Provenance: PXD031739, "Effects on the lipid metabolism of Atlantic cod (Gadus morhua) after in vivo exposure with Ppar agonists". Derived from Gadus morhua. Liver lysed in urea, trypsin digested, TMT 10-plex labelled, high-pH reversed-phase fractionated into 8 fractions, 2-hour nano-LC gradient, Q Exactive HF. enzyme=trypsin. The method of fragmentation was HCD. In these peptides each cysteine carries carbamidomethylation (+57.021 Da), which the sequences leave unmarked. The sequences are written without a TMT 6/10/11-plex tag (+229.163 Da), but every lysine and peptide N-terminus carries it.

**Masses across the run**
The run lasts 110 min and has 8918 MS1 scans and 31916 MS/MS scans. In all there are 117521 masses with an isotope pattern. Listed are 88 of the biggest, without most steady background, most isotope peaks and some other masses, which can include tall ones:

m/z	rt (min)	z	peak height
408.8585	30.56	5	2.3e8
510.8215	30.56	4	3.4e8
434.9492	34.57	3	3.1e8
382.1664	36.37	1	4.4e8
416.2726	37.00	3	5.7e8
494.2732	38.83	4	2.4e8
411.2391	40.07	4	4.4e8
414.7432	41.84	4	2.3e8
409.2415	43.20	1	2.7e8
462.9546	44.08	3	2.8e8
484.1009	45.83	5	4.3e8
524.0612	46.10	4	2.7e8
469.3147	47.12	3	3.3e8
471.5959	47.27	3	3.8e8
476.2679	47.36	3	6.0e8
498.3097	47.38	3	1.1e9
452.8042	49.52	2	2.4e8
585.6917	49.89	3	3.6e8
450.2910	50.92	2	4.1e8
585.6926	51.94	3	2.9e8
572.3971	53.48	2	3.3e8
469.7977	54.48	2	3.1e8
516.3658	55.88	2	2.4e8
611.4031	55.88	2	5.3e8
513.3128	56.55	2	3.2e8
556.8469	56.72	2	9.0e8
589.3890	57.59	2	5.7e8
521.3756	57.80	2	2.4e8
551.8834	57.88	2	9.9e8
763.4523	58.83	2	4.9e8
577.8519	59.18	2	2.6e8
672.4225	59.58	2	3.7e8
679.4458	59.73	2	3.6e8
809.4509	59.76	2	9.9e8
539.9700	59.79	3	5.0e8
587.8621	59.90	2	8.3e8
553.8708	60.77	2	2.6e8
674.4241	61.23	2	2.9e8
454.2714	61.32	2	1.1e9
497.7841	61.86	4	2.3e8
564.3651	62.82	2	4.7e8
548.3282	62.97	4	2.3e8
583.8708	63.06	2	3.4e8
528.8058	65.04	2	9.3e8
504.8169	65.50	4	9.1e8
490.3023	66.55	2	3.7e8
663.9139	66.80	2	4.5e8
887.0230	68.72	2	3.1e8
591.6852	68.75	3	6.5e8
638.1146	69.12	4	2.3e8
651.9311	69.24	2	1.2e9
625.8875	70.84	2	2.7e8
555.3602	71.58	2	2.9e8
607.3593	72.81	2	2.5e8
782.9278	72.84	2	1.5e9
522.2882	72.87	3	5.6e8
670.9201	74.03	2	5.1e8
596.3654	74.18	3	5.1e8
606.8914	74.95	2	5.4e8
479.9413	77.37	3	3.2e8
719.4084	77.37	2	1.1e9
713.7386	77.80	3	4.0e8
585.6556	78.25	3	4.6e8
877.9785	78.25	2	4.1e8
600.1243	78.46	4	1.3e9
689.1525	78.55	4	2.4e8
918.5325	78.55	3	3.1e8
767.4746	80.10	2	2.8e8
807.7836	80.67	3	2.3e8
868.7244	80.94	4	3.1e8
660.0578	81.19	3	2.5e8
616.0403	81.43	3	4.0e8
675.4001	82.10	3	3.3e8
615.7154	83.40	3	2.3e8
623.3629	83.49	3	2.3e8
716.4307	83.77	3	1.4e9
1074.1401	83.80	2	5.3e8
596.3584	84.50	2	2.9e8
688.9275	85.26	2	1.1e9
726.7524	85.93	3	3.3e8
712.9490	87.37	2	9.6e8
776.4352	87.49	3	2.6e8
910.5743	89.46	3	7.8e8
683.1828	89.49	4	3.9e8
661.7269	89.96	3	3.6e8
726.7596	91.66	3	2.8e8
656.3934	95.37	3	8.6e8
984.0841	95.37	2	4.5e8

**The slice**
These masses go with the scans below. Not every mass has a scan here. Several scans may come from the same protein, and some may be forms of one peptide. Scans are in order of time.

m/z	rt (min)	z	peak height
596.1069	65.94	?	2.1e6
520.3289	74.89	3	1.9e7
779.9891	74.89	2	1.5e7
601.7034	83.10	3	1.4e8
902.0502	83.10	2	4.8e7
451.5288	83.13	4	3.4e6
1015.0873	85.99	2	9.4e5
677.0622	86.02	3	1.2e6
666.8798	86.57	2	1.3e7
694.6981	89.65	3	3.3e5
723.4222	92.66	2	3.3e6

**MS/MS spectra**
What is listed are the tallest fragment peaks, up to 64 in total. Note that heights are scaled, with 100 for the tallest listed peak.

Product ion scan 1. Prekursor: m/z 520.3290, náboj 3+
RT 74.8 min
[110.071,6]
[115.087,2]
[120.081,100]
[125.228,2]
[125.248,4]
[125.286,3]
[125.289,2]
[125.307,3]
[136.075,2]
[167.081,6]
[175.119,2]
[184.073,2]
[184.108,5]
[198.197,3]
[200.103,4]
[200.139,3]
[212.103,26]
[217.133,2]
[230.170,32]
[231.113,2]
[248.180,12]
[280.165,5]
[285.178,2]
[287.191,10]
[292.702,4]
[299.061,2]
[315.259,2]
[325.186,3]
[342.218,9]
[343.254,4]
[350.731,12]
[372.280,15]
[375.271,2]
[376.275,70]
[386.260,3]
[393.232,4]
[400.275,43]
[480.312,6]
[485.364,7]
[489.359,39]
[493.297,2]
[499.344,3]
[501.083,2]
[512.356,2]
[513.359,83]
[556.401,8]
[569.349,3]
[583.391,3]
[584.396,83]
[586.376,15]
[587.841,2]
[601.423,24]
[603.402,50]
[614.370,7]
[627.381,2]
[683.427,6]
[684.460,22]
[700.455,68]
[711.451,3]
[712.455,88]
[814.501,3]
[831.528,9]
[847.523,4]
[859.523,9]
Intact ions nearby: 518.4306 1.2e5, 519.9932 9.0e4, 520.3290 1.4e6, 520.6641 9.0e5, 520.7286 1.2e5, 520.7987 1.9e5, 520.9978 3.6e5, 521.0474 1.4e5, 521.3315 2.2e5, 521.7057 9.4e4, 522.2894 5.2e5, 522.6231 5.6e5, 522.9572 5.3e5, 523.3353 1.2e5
Ions assigned:
376.275 y(1) +K
489.359 y(2) +I
603.402 y(3) +N
700.455 y(4) +P
350.731 y(4)²⁺
847.523 y(5) +F
287.191 b(1) +G
400.275 b(2) +I
513.359 b(3) +L
584.396 b(4) +A
712.455 b(5) +Q
859.523 b(6) +F
586.376 y(3)-NH3
683.427 y(4)-NH3
342.218 y(4)-NH3²⁺
372.280 a(2)
485.364 a(3)
556.401 a(4)
684.460 a(5)
831.528 a(6)
184.108 int PN-CO
200.103 int AQ
212.103 int PN
325.186 int PNI
120.081 F immonium
230.170 cleaved tag
Shortlist:
* GILAQFPNIK, probability 99%
Protein: glutathione transferase (LOC115559880, A0A8C5CS68)

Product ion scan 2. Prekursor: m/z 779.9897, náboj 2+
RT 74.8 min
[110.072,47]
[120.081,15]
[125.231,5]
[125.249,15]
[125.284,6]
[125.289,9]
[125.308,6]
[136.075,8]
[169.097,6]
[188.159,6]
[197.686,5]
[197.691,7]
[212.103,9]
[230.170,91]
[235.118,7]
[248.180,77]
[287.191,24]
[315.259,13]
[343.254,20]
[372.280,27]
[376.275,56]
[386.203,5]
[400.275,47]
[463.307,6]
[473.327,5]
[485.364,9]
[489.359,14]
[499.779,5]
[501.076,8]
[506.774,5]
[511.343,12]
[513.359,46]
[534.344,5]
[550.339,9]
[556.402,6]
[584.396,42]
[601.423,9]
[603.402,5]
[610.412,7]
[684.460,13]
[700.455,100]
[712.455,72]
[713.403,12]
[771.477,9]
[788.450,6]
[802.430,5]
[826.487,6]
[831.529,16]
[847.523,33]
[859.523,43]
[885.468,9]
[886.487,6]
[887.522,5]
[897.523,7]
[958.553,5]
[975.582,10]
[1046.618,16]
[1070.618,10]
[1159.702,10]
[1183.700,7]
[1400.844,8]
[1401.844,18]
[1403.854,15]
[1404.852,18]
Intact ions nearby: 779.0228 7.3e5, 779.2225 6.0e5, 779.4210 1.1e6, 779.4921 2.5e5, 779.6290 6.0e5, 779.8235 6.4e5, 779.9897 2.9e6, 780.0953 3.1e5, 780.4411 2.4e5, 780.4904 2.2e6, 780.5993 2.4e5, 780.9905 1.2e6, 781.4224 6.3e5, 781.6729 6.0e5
Same neutral mass as scan 1, at another charge and at about the same time. Shared peaks include scan 1's b(4), b(5), b(6), y(1), y(2), y(3), y(4) and y(5).
Ions assigned:
376.275 y(1) +K
489.359 y(2) +I
603.402 y(3) +N
700.455 y(4) +P
847.523 y(5) +F
975.582 y(6) +Q
1046.618 y(7) +A
1159.702 y(8) +L
287.191 b(1) +G
400.275 b(2) +I
513.359 b(3) +L
584.396 b(4) +A
712.455 b(5) +Q
859.523 b(6) +F
1070.618 b(8) +PN
1183.700 b(9) +I
958.553 y(6)-NH3
372.280 a(2)
485.364 a(3)
556.402 a(4)
684.460 a(5)
831.529 a(6)
771.477 parent-NH3²⁺
212.103 int PN
120.081 F immonium
230.170 cleaved tag
Shortlist:
* GILAQFPNIK, probability 99%
Protein: glutathione transferase (LOC115559880, A0A8C5CS68)

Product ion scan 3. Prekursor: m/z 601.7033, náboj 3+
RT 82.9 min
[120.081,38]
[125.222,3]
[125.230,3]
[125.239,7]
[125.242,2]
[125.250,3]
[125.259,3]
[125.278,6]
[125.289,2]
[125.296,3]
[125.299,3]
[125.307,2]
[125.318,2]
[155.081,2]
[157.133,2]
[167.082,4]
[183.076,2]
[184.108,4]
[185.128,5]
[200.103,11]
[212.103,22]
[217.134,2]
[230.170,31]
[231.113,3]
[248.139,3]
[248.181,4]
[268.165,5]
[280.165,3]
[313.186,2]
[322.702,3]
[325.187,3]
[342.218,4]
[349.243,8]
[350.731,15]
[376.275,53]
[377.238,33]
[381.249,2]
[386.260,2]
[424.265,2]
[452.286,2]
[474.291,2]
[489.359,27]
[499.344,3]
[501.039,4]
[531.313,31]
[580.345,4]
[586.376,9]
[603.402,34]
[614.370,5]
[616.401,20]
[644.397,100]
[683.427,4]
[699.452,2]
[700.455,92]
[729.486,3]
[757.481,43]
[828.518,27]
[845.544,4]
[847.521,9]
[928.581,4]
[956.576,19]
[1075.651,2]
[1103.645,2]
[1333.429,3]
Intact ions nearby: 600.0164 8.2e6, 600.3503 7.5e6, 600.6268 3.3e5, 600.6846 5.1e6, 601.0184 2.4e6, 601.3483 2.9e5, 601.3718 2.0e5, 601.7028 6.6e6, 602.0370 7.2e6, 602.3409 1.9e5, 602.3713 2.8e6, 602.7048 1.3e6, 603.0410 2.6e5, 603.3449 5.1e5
Relative to scan 1, the neutral mass is about 244.12 Da heavier. Shared peaks include that scan's y(1), y(2), y(3), y(4), y(4)²⁺ and y(5). Moved by the same mass: scan 1's b(1) to 531.313 (b(3) here), b(2) to 644.397 (b(4) here), b(3) to 757.481 (b(5) here), b(4) to 828.518 (b(6) here), b(5) to 956.576 (b(7) here).
Ions assigned:
376.275 y(1) +K
489.359 y(2) +I
603.402 y(3) +N
700.455 y(4) +P
350.731 y(4)²⁺
847.521 y(5) +F
424.265 y(5)²⁺
377.238 b(1) +F
474.291 b(2) +P
531.313 b(3) +G
644.397 b(4) +I
757.481 b(5) +L
828.518 b(6) +A
956.576 b(7) +Q
1103.645 b(8) +F
586.376 y(3)-NH3
683.427 y(4)-NH3
342.218 y(4)-NH3²⁺
349.243 a(1)
616.401 a(4)
729.486 a(5)
928.581 a(7)
1075.651 a(8)
155.081 int PG
157.133 int LA-CO
184.108 int PN-CO
185.128 int LA
200.103 int AQ
212.103 int PN
268.165 int PGI
313.186 int LAQ
325.187 int PNI
381.249 int PGIL
452.286 int PGILA
580.345 int PGILAQ
120.081 F immonium
230.170 cleaved tag
Shortlist:
* FPGILAQFPNIK, probability 99%
Protein: glutathione transferase (LOC115559880, A0A8C5CS68)

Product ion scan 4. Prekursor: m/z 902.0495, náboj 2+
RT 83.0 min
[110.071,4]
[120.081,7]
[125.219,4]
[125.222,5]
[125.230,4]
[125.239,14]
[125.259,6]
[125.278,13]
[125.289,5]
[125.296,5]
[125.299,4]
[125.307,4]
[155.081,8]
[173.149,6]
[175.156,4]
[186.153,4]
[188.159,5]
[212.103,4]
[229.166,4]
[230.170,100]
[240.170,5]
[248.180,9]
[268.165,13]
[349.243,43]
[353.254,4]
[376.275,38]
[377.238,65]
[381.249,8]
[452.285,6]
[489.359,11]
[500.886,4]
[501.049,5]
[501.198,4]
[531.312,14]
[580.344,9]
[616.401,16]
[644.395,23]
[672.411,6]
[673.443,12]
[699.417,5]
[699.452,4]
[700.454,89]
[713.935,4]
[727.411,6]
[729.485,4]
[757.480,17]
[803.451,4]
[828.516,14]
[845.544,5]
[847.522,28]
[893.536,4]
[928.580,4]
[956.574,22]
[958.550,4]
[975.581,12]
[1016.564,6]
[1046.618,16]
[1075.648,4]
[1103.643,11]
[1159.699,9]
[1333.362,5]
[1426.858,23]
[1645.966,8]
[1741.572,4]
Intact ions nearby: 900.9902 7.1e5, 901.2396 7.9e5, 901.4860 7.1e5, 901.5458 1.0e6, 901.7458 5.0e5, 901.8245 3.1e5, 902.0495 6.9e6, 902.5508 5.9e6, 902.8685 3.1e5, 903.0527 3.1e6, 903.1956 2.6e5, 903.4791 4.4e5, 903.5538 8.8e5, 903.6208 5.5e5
The same neutral mass as scan 3, at another charge and at about the same time. Shared peaks include scan 3's b(5), b(6), b(7), b(8), y(1), y(2), y(4) and y(5).
Ions assigned:
376.275 y(1) +K
489.359 y(2) +I
700.454 y(4) +PN
847.522 y(5) +F
975.581 y(6) +Q
1046.618 y(7) +A
1159.699 y(8) +L
1426.858 y(11) +PGI
713.935 y(11)²⁺
377.238 b(1) +F
531.312 b(3) +PG
644.395 b(4) +I
757.480 b(5) +L
828.516 b(6) +A
956.574 b(7) +Q
1103.643 b(8) +F
958.550 y(6)-NH3
349.243 a(1)
616.401 a(4)
729.485 a(5)
928.580 a(7)
1075.648 a(8)
893.536 parent-NH3²⁺
155.081 int PG
212.103 int PN
268.165 int PGI
381.249 int PGIL
452.285 int PGILA
580.344 int PGILAQ
120.081 F immonium
230.170 cleaved tag
Shortlist:
* FPGILAQFPNIK, probability 99%
Protein: glutathione transferase (LOC115559880, A0A8C5CS68)

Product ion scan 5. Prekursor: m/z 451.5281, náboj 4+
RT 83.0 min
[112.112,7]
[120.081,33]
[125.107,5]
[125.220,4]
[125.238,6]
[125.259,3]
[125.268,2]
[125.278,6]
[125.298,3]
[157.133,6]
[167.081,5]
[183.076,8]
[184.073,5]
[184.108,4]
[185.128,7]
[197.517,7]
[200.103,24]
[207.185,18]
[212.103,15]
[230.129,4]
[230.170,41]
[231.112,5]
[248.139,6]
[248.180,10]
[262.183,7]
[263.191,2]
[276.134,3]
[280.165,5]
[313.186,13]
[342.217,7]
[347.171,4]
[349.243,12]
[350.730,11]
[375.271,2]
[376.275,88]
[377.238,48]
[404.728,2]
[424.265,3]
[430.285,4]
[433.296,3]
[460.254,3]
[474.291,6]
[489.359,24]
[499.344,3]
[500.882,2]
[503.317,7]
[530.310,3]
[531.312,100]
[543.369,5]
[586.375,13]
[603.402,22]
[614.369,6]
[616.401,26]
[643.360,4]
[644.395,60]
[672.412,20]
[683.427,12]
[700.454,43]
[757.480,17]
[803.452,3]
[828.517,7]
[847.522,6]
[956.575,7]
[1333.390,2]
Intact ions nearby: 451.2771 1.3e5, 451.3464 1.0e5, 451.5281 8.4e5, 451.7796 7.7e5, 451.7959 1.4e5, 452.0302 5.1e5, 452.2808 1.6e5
The same neutral mass as scan 4, in a different charge state and at about the same time. Shared peaks include scan 4's b(4), b(5), b(6), b(7), y(1), y(2), y(4) and y(5).
Ions assigned:
376.275 y(1) +K
489.359 y(2) +I
603.402 y(3) +N
700.454 y(4) +P
350.730 y(4)²⁺
847.522 y(5) +F
424.265 y(5)²⁺
377.238 b(1) +F
474.291 b(2) +P
531.312 b(3) +G
644.395 b(4) +I
757.480 b(5) +L
828.517 b(6) +A
956.575 b(7) +Q
586.375 y(3)-NH3
683.427 y(4)-NH3
342.217 y(4)-NH3²⁺
349.243 a(1)
503.317 a(3)
616.401 a(4)
157.133 int LA-CO
184.108 int PN-CO
185.128 int LA
200.103 int AQ
212.103 int PN
248.139 int QF-CO
276.134 int QF
313.186 int LAQ
347.171 int AQF
460.254 int LAQF
120.081 F immonium
230.170 cleaved tag
Shortlist:
* FPGILAQFPNIK, probability 99%
Protein: glutathione transferase (LOC115559880, A0A8C5CS68)

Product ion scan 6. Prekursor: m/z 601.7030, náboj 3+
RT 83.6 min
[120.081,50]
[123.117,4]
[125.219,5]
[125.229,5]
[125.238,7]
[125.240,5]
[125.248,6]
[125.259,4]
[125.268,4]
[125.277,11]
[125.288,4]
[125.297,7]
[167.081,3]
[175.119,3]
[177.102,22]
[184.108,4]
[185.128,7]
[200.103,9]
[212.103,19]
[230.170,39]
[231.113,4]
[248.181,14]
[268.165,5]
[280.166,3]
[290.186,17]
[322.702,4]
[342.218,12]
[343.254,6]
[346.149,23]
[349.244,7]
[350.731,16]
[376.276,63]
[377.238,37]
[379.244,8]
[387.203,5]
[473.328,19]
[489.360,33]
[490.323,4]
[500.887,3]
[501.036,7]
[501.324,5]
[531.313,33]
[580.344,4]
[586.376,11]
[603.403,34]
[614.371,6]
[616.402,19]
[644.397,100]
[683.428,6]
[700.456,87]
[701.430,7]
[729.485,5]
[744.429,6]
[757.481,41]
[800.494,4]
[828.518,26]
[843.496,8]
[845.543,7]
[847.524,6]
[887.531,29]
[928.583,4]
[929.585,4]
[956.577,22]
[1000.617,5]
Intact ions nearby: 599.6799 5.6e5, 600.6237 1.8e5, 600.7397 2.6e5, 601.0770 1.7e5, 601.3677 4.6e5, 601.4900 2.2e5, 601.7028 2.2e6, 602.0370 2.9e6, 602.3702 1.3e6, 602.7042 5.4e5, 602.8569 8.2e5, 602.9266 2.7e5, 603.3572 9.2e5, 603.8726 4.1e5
The same precursor as scan 3. Shared peaks include scan 3's b(6), b(7), y(1), y(2), y(3), y(4), y(4)²⁺ and y(5).
Ions assigned:
376.276 y(1) +K
489.360 y(2) +I
603.403 y(3) +N
700.456 y(4) +P
350.731 y(4)²⁺
847.524 y(5) +F
377.238 b(1) +F
531.313 b(3) +PG
644.397 b(4) +I
757.481 b(5) +L
828.518 b(6) +A
956.577 b(7) +Q
586.376 y(3)-NH3
683.428 y(4)-NH3
342.218 y(4)-NH3²⁺
349.244 a(1)
616.402 a(4)
729.485 a(5)
928.583 a(7)
184.108 int PN-CO
185.128 int LA
200.103 int AQ
212.103 int PN
268.165 int PGI
580.344 int PGILAQ
120.081 F immonium
230.170 cleaved tag
929.585 a(7) isotope
Shortlist:
* FPGILAQFPNIK, probability 99%
Protein: glutathione transferase (LOC115559880, A0A8C5CS68)

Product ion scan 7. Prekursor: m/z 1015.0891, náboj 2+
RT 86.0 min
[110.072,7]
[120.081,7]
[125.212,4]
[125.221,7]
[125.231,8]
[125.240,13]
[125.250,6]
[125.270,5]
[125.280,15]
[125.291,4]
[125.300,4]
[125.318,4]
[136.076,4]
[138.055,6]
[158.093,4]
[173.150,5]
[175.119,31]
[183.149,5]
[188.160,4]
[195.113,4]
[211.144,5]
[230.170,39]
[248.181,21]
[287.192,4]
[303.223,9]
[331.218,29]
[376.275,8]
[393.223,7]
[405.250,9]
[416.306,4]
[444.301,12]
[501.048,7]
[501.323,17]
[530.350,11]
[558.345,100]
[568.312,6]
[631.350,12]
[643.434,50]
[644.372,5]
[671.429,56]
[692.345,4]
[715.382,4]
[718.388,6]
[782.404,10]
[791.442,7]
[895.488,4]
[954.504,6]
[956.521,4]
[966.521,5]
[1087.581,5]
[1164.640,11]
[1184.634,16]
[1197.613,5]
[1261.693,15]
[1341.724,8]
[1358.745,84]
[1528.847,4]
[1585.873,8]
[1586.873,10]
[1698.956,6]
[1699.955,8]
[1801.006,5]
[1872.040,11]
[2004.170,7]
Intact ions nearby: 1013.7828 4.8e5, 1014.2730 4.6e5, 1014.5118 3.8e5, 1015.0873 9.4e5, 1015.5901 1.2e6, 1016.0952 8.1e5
Ions assigned:
175.119 y(1) +R
644.372 y(6)
791.442 y(7) +F
954.504 y(8) +Y
1164.640 y(10) +PI
1261.693 y(11) +P
631.350 y(11)²⁺
1358.745 y(12) +P
1528.847 y(14) +GI
1585.873 y(15) +G
1698.956 y(16) +L
331.218 b(1) +T
444.301 b(2) +L
501.323 b(3) +G
558.345 b(4) +G
671.429 b(5) +I
158.093 y(1)-NH3
1341.724 y(12)-NH3
303.223 a(1)
416.306 a(2)
530.350 a(4)
643.434 a(5)
183.149 int IP-CO
195.113 int PP
211.144 int IP
405.250 int IPPP
568.312 int PPPIY
715.382 int PPPIYF
120.081 F immonium
136.076 Y immonium
230.170 cleaved tag
1586.873 y(15) isotope
1699.955 y(16) isotope
Shortlist:
* TLGGIPPPIYFGALIDR, probability 99%
Protein: Solute carrier organic anion transporter family member (A0A8C5BF32)

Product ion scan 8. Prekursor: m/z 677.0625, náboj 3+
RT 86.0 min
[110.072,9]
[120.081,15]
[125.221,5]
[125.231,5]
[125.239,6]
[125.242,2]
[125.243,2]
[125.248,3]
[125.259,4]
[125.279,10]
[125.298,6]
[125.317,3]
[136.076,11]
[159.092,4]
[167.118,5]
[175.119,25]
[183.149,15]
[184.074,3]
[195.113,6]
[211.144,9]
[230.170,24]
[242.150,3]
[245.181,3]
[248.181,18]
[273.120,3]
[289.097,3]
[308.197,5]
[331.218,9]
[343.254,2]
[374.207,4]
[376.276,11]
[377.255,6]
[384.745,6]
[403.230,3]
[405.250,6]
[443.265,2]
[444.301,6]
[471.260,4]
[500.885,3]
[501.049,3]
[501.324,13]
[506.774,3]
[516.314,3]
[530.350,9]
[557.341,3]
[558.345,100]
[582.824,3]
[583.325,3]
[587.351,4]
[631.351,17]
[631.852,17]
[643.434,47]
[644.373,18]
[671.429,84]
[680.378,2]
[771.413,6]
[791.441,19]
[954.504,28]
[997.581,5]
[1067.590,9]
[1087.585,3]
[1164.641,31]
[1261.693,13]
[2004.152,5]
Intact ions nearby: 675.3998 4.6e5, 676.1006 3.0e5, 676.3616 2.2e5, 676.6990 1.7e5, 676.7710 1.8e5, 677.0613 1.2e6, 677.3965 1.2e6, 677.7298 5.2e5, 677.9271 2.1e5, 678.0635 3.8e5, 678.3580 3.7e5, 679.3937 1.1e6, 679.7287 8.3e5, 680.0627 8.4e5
The same neutral mass as scan 7, at another charge and at about the same time. Recurring here: that scan's b(5), y(1), y(6), y(7), y(8), y(10), y(11) and y(11)²⁺.
Ions assigned:
175.119 y(1) +R
403.230 y(3) +ID
516.314 y(4) +L
587.351 y(5) +A
644.373 y(6) +G
791.441 y(7) +F
954.504 y(8) +Y
1067.590 y(9) +I
1164.641 y(10) +P
582.824 y(10)²⁺
1261.693 y(11) +P
631.351 y(11)²⁺
331.218 b(1) +T
444.301 b(2) +L
501.324 b(3) +G
558.345 b(4) +G
671.429 b(5) +I
273.120 y(2)-NH3
530.350 a(4)
643.434 a(5)
167.118 int PP-CO
183.149 int IP-CO
195.113 int PP
211.144 int IP
242.150 int GAL
308.197 int IPP
374.207 int PIY
405.250 int IPPP
471.260 int PPIY
120.081 F immonium
136.076 Y immonium
230.170 cleaved tag
583.325 y(10)²⁺ isotope
631.852 y(11)²⁺ isotope
Shortlist:
* TLGGIPPPIYFGALIDR, probability 99%
Protein: Solute carrier organic anion transporter family member (A0A8C5BF32)

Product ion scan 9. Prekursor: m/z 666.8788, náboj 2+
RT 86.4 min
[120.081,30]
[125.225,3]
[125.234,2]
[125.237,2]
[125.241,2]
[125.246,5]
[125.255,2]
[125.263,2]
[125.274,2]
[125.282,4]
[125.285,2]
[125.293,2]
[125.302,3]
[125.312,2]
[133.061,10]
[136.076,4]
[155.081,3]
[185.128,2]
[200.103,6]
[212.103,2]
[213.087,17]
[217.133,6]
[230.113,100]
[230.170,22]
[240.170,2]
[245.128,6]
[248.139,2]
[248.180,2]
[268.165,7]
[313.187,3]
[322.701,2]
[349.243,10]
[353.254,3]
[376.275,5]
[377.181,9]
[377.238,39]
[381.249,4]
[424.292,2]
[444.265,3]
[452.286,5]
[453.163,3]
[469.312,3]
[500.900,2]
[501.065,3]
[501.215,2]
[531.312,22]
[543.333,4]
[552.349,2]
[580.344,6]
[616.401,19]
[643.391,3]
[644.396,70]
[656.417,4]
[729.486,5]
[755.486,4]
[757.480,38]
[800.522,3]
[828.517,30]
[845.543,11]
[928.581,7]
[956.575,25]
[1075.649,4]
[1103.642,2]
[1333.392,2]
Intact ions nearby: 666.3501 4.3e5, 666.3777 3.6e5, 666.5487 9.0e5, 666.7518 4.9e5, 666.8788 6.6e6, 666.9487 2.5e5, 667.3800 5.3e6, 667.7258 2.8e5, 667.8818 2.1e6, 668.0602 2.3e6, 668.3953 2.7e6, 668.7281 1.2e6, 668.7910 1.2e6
Compared with scan 5, the neutral mass is about 470.34 Da lighter. Recurring here: that scan's b(1), b(3), b(4), b(5), b(6) and b(7). Moved by the same mass: scan 5's y(3) to 133.061 (y(1) here), y(4) to 230.113 (y(2) here), y(5) to 377.181 (y(3) here).
Ions assigned:
133.061 y(1) +N
230.113 y(2) +P
377.181 y(3) +F
377.238 b(1) +F
531.312 b(3) +PG
644.396 b(4) +I
757.480 b(5) +L
828.517 b(6) +A
956.575 b(7) +Q
1103.642 b(8) +F
212.103 y(2)-H2O
213.087 y(2)-NH3
349.243 a(1)
616.401 a(4)
729.486 a(5)
800.522 a(6)
928.581 a(7)
1075.649 a(8)
155.081 int PG
185.128 int LA
200.103 int AQ
217.133 int FP-CO
245.128 int FP
268.165 int PGI
313.187 int LAQ
381.249 int PGIL
452.286 int PGILA
580.344 int PGILAQ
120.081 F immonium
230.170 cleaved tag
Shortlist:
* FPGILAQFPN, probability 99%
Protein: glutathione transferase (LOC115559880, A0A8C5CS68)

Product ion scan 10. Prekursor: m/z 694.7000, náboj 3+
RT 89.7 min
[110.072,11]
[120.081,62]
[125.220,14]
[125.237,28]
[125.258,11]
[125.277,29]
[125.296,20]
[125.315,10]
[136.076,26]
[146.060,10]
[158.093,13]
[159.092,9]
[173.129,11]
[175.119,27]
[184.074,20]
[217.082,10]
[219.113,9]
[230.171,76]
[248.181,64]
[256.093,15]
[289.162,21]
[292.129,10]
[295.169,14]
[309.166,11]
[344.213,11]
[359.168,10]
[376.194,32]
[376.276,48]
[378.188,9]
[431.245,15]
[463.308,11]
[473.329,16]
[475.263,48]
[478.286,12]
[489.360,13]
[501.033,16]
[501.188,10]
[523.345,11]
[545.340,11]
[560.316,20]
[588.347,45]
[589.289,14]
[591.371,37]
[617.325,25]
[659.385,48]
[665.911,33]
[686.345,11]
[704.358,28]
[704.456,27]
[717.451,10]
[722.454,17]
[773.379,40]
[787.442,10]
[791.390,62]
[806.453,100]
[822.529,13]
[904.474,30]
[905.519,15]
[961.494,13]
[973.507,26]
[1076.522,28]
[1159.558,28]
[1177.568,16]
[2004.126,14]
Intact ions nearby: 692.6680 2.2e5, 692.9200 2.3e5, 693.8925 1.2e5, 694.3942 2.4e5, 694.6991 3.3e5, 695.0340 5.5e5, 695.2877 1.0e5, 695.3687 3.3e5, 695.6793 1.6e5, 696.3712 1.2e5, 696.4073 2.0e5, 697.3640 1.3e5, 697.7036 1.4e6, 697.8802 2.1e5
Ions assigned:
175.119 y(1) +R
289.162 y(3) +GG
376.194 y(4) +S
475.263 y(5) +V
588.347 y(6) +I
659.385 y(7) +A
806.453 y(8) +F
905.519 y(9) +V
344.213 b(1) +N
431.245 b(2) +S
617.325 b(3) +W
704.358 b(4) +S
791.390 b(5) +S
904.474 b(6) +L
961.494 b(7) +G
1076.522 b(8) +D
1177.568 b(9) +T
158.093 y(1)-NH3
359.168 y(4)-NH3
686.345 b(4)-H2O
773.379 b(5)-H2O
1159.558 b(9)-H2O
217.082 int DT
219.113 int FA
120.081 F immonium
159.092 W immonium
230.171 cleaved tag
Shortlist:
* NSWSSLGDTVFAIVSGGR, probability 99%
Protein: MIA SH3 domain ER export factor 3 (mia3, A0A8C5FHD4)

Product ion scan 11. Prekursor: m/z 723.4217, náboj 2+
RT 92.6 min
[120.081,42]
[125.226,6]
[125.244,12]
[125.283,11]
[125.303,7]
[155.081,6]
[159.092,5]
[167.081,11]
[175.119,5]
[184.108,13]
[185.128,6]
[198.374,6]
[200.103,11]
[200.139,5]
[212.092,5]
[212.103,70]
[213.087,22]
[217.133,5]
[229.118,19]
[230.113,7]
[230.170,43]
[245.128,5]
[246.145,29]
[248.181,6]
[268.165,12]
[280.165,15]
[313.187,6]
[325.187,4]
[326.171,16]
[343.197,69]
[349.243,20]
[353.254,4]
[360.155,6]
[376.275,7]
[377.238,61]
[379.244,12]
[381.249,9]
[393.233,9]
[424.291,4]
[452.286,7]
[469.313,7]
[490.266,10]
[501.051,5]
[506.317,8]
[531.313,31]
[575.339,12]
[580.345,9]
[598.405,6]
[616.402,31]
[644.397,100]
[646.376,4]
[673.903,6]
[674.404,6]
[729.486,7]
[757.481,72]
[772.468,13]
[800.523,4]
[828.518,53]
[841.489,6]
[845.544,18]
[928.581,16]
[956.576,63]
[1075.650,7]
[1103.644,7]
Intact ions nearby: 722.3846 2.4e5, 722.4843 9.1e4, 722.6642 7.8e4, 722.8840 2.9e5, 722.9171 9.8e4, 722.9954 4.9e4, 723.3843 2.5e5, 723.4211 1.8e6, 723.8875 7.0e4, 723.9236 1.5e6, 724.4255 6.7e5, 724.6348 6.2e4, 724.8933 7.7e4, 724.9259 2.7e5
Against scan 9, this peptide measures about 113.09 Da heavier. The peaks in common include scan 9's b(1), b(3), b(4), b(5), b(6), b(7) and b(8). Shifted by that mass: scan 9's y(1) to 246.145 (y(2) here), y(2) to 343.197 (y(3) here), y(3) to 490.266 (y(4) here).
Ions assigned:
246.145 y(2) +NI
343.197 y(3) +P
490.266 y(4) +F
377.238 b(1) +F
531.313 b(3) +PG
644.397 b(4) +I
757.481 b(5) +L
828.518 b(6) +A
956.576 b(7) +Q
1103.644 b(8) +F
229.118 y(2)-NH3
325.187 y(3)-H2O
326.171 y(3)-NH3
349.243 a(1)
616.402 a(4)
729.486 a(5)
800.523 a(6)
928.581 a(7)
1075.650 a(8)
155.081 int PG
184.108 int PN-CO
185.128 int LA
200.103 int AQ
212.103 int PN
217.133 int FP-CO
245.128 int FP
268.165 int PGI
313.187 int LAQ
381.249 int PGIL
452.286 int PGILA
580.345 int PGILAQ
120.081 F immonium
230.170 cleaved tag
Shortlist:
* FPGILAQFPNI, probability 99%
Protein: glutathione transferase (LOC115559880, A0A8C5CS68)

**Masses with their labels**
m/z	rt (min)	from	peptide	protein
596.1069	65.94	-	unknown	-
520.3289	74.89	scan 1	GILAQFPNIK	glutathione transferase (A0A8C5CS68)
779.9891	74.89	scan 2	GILAQFPNIK	glutathione transferase (A0A8C5CS68)
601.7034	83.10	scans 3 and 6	FPGILAQFPNIK	glutathione transferase (A0A8C5CS68)
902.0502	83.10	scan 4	FPGILAQFPNIK	glutathione transferase (A0A8C5CS68)
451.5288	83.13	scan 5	FPGILAQFPNIK	glutathione transferase (A0A8C5CS68)
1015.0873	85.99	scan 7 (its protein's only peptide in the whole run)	TLGGIPPPIYFGALIDR	Solute carrier organic anion transporter family member (A0A8C5BF32) (rests on one peptide)
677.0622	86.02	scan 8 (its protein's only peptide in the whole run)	TLGGIPPPIYFGALIDR	Solute carrier organic anion transporter family member (A0A8C5BF32) (rests on one peptide)
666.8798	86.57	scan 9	FPGILAQFPN	glutathione transferase (A0A8C5CS68)
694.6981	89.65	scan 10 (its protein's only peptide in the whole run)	NSWSSLGDTVFAIVSGGR	mia3 (rests on one peptide)
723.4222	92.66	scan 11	FPGILAQFPNI	glutathione transferase (A0A8C5CS68)

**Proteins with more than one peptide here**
- Scans 1, 2, 3, 4, 5, 6, 9 and 11: 4 peptides of glutathione transferase (LOC115559880, A0A8C5CS68). These scans cover residues 169-180 of its 226 residues.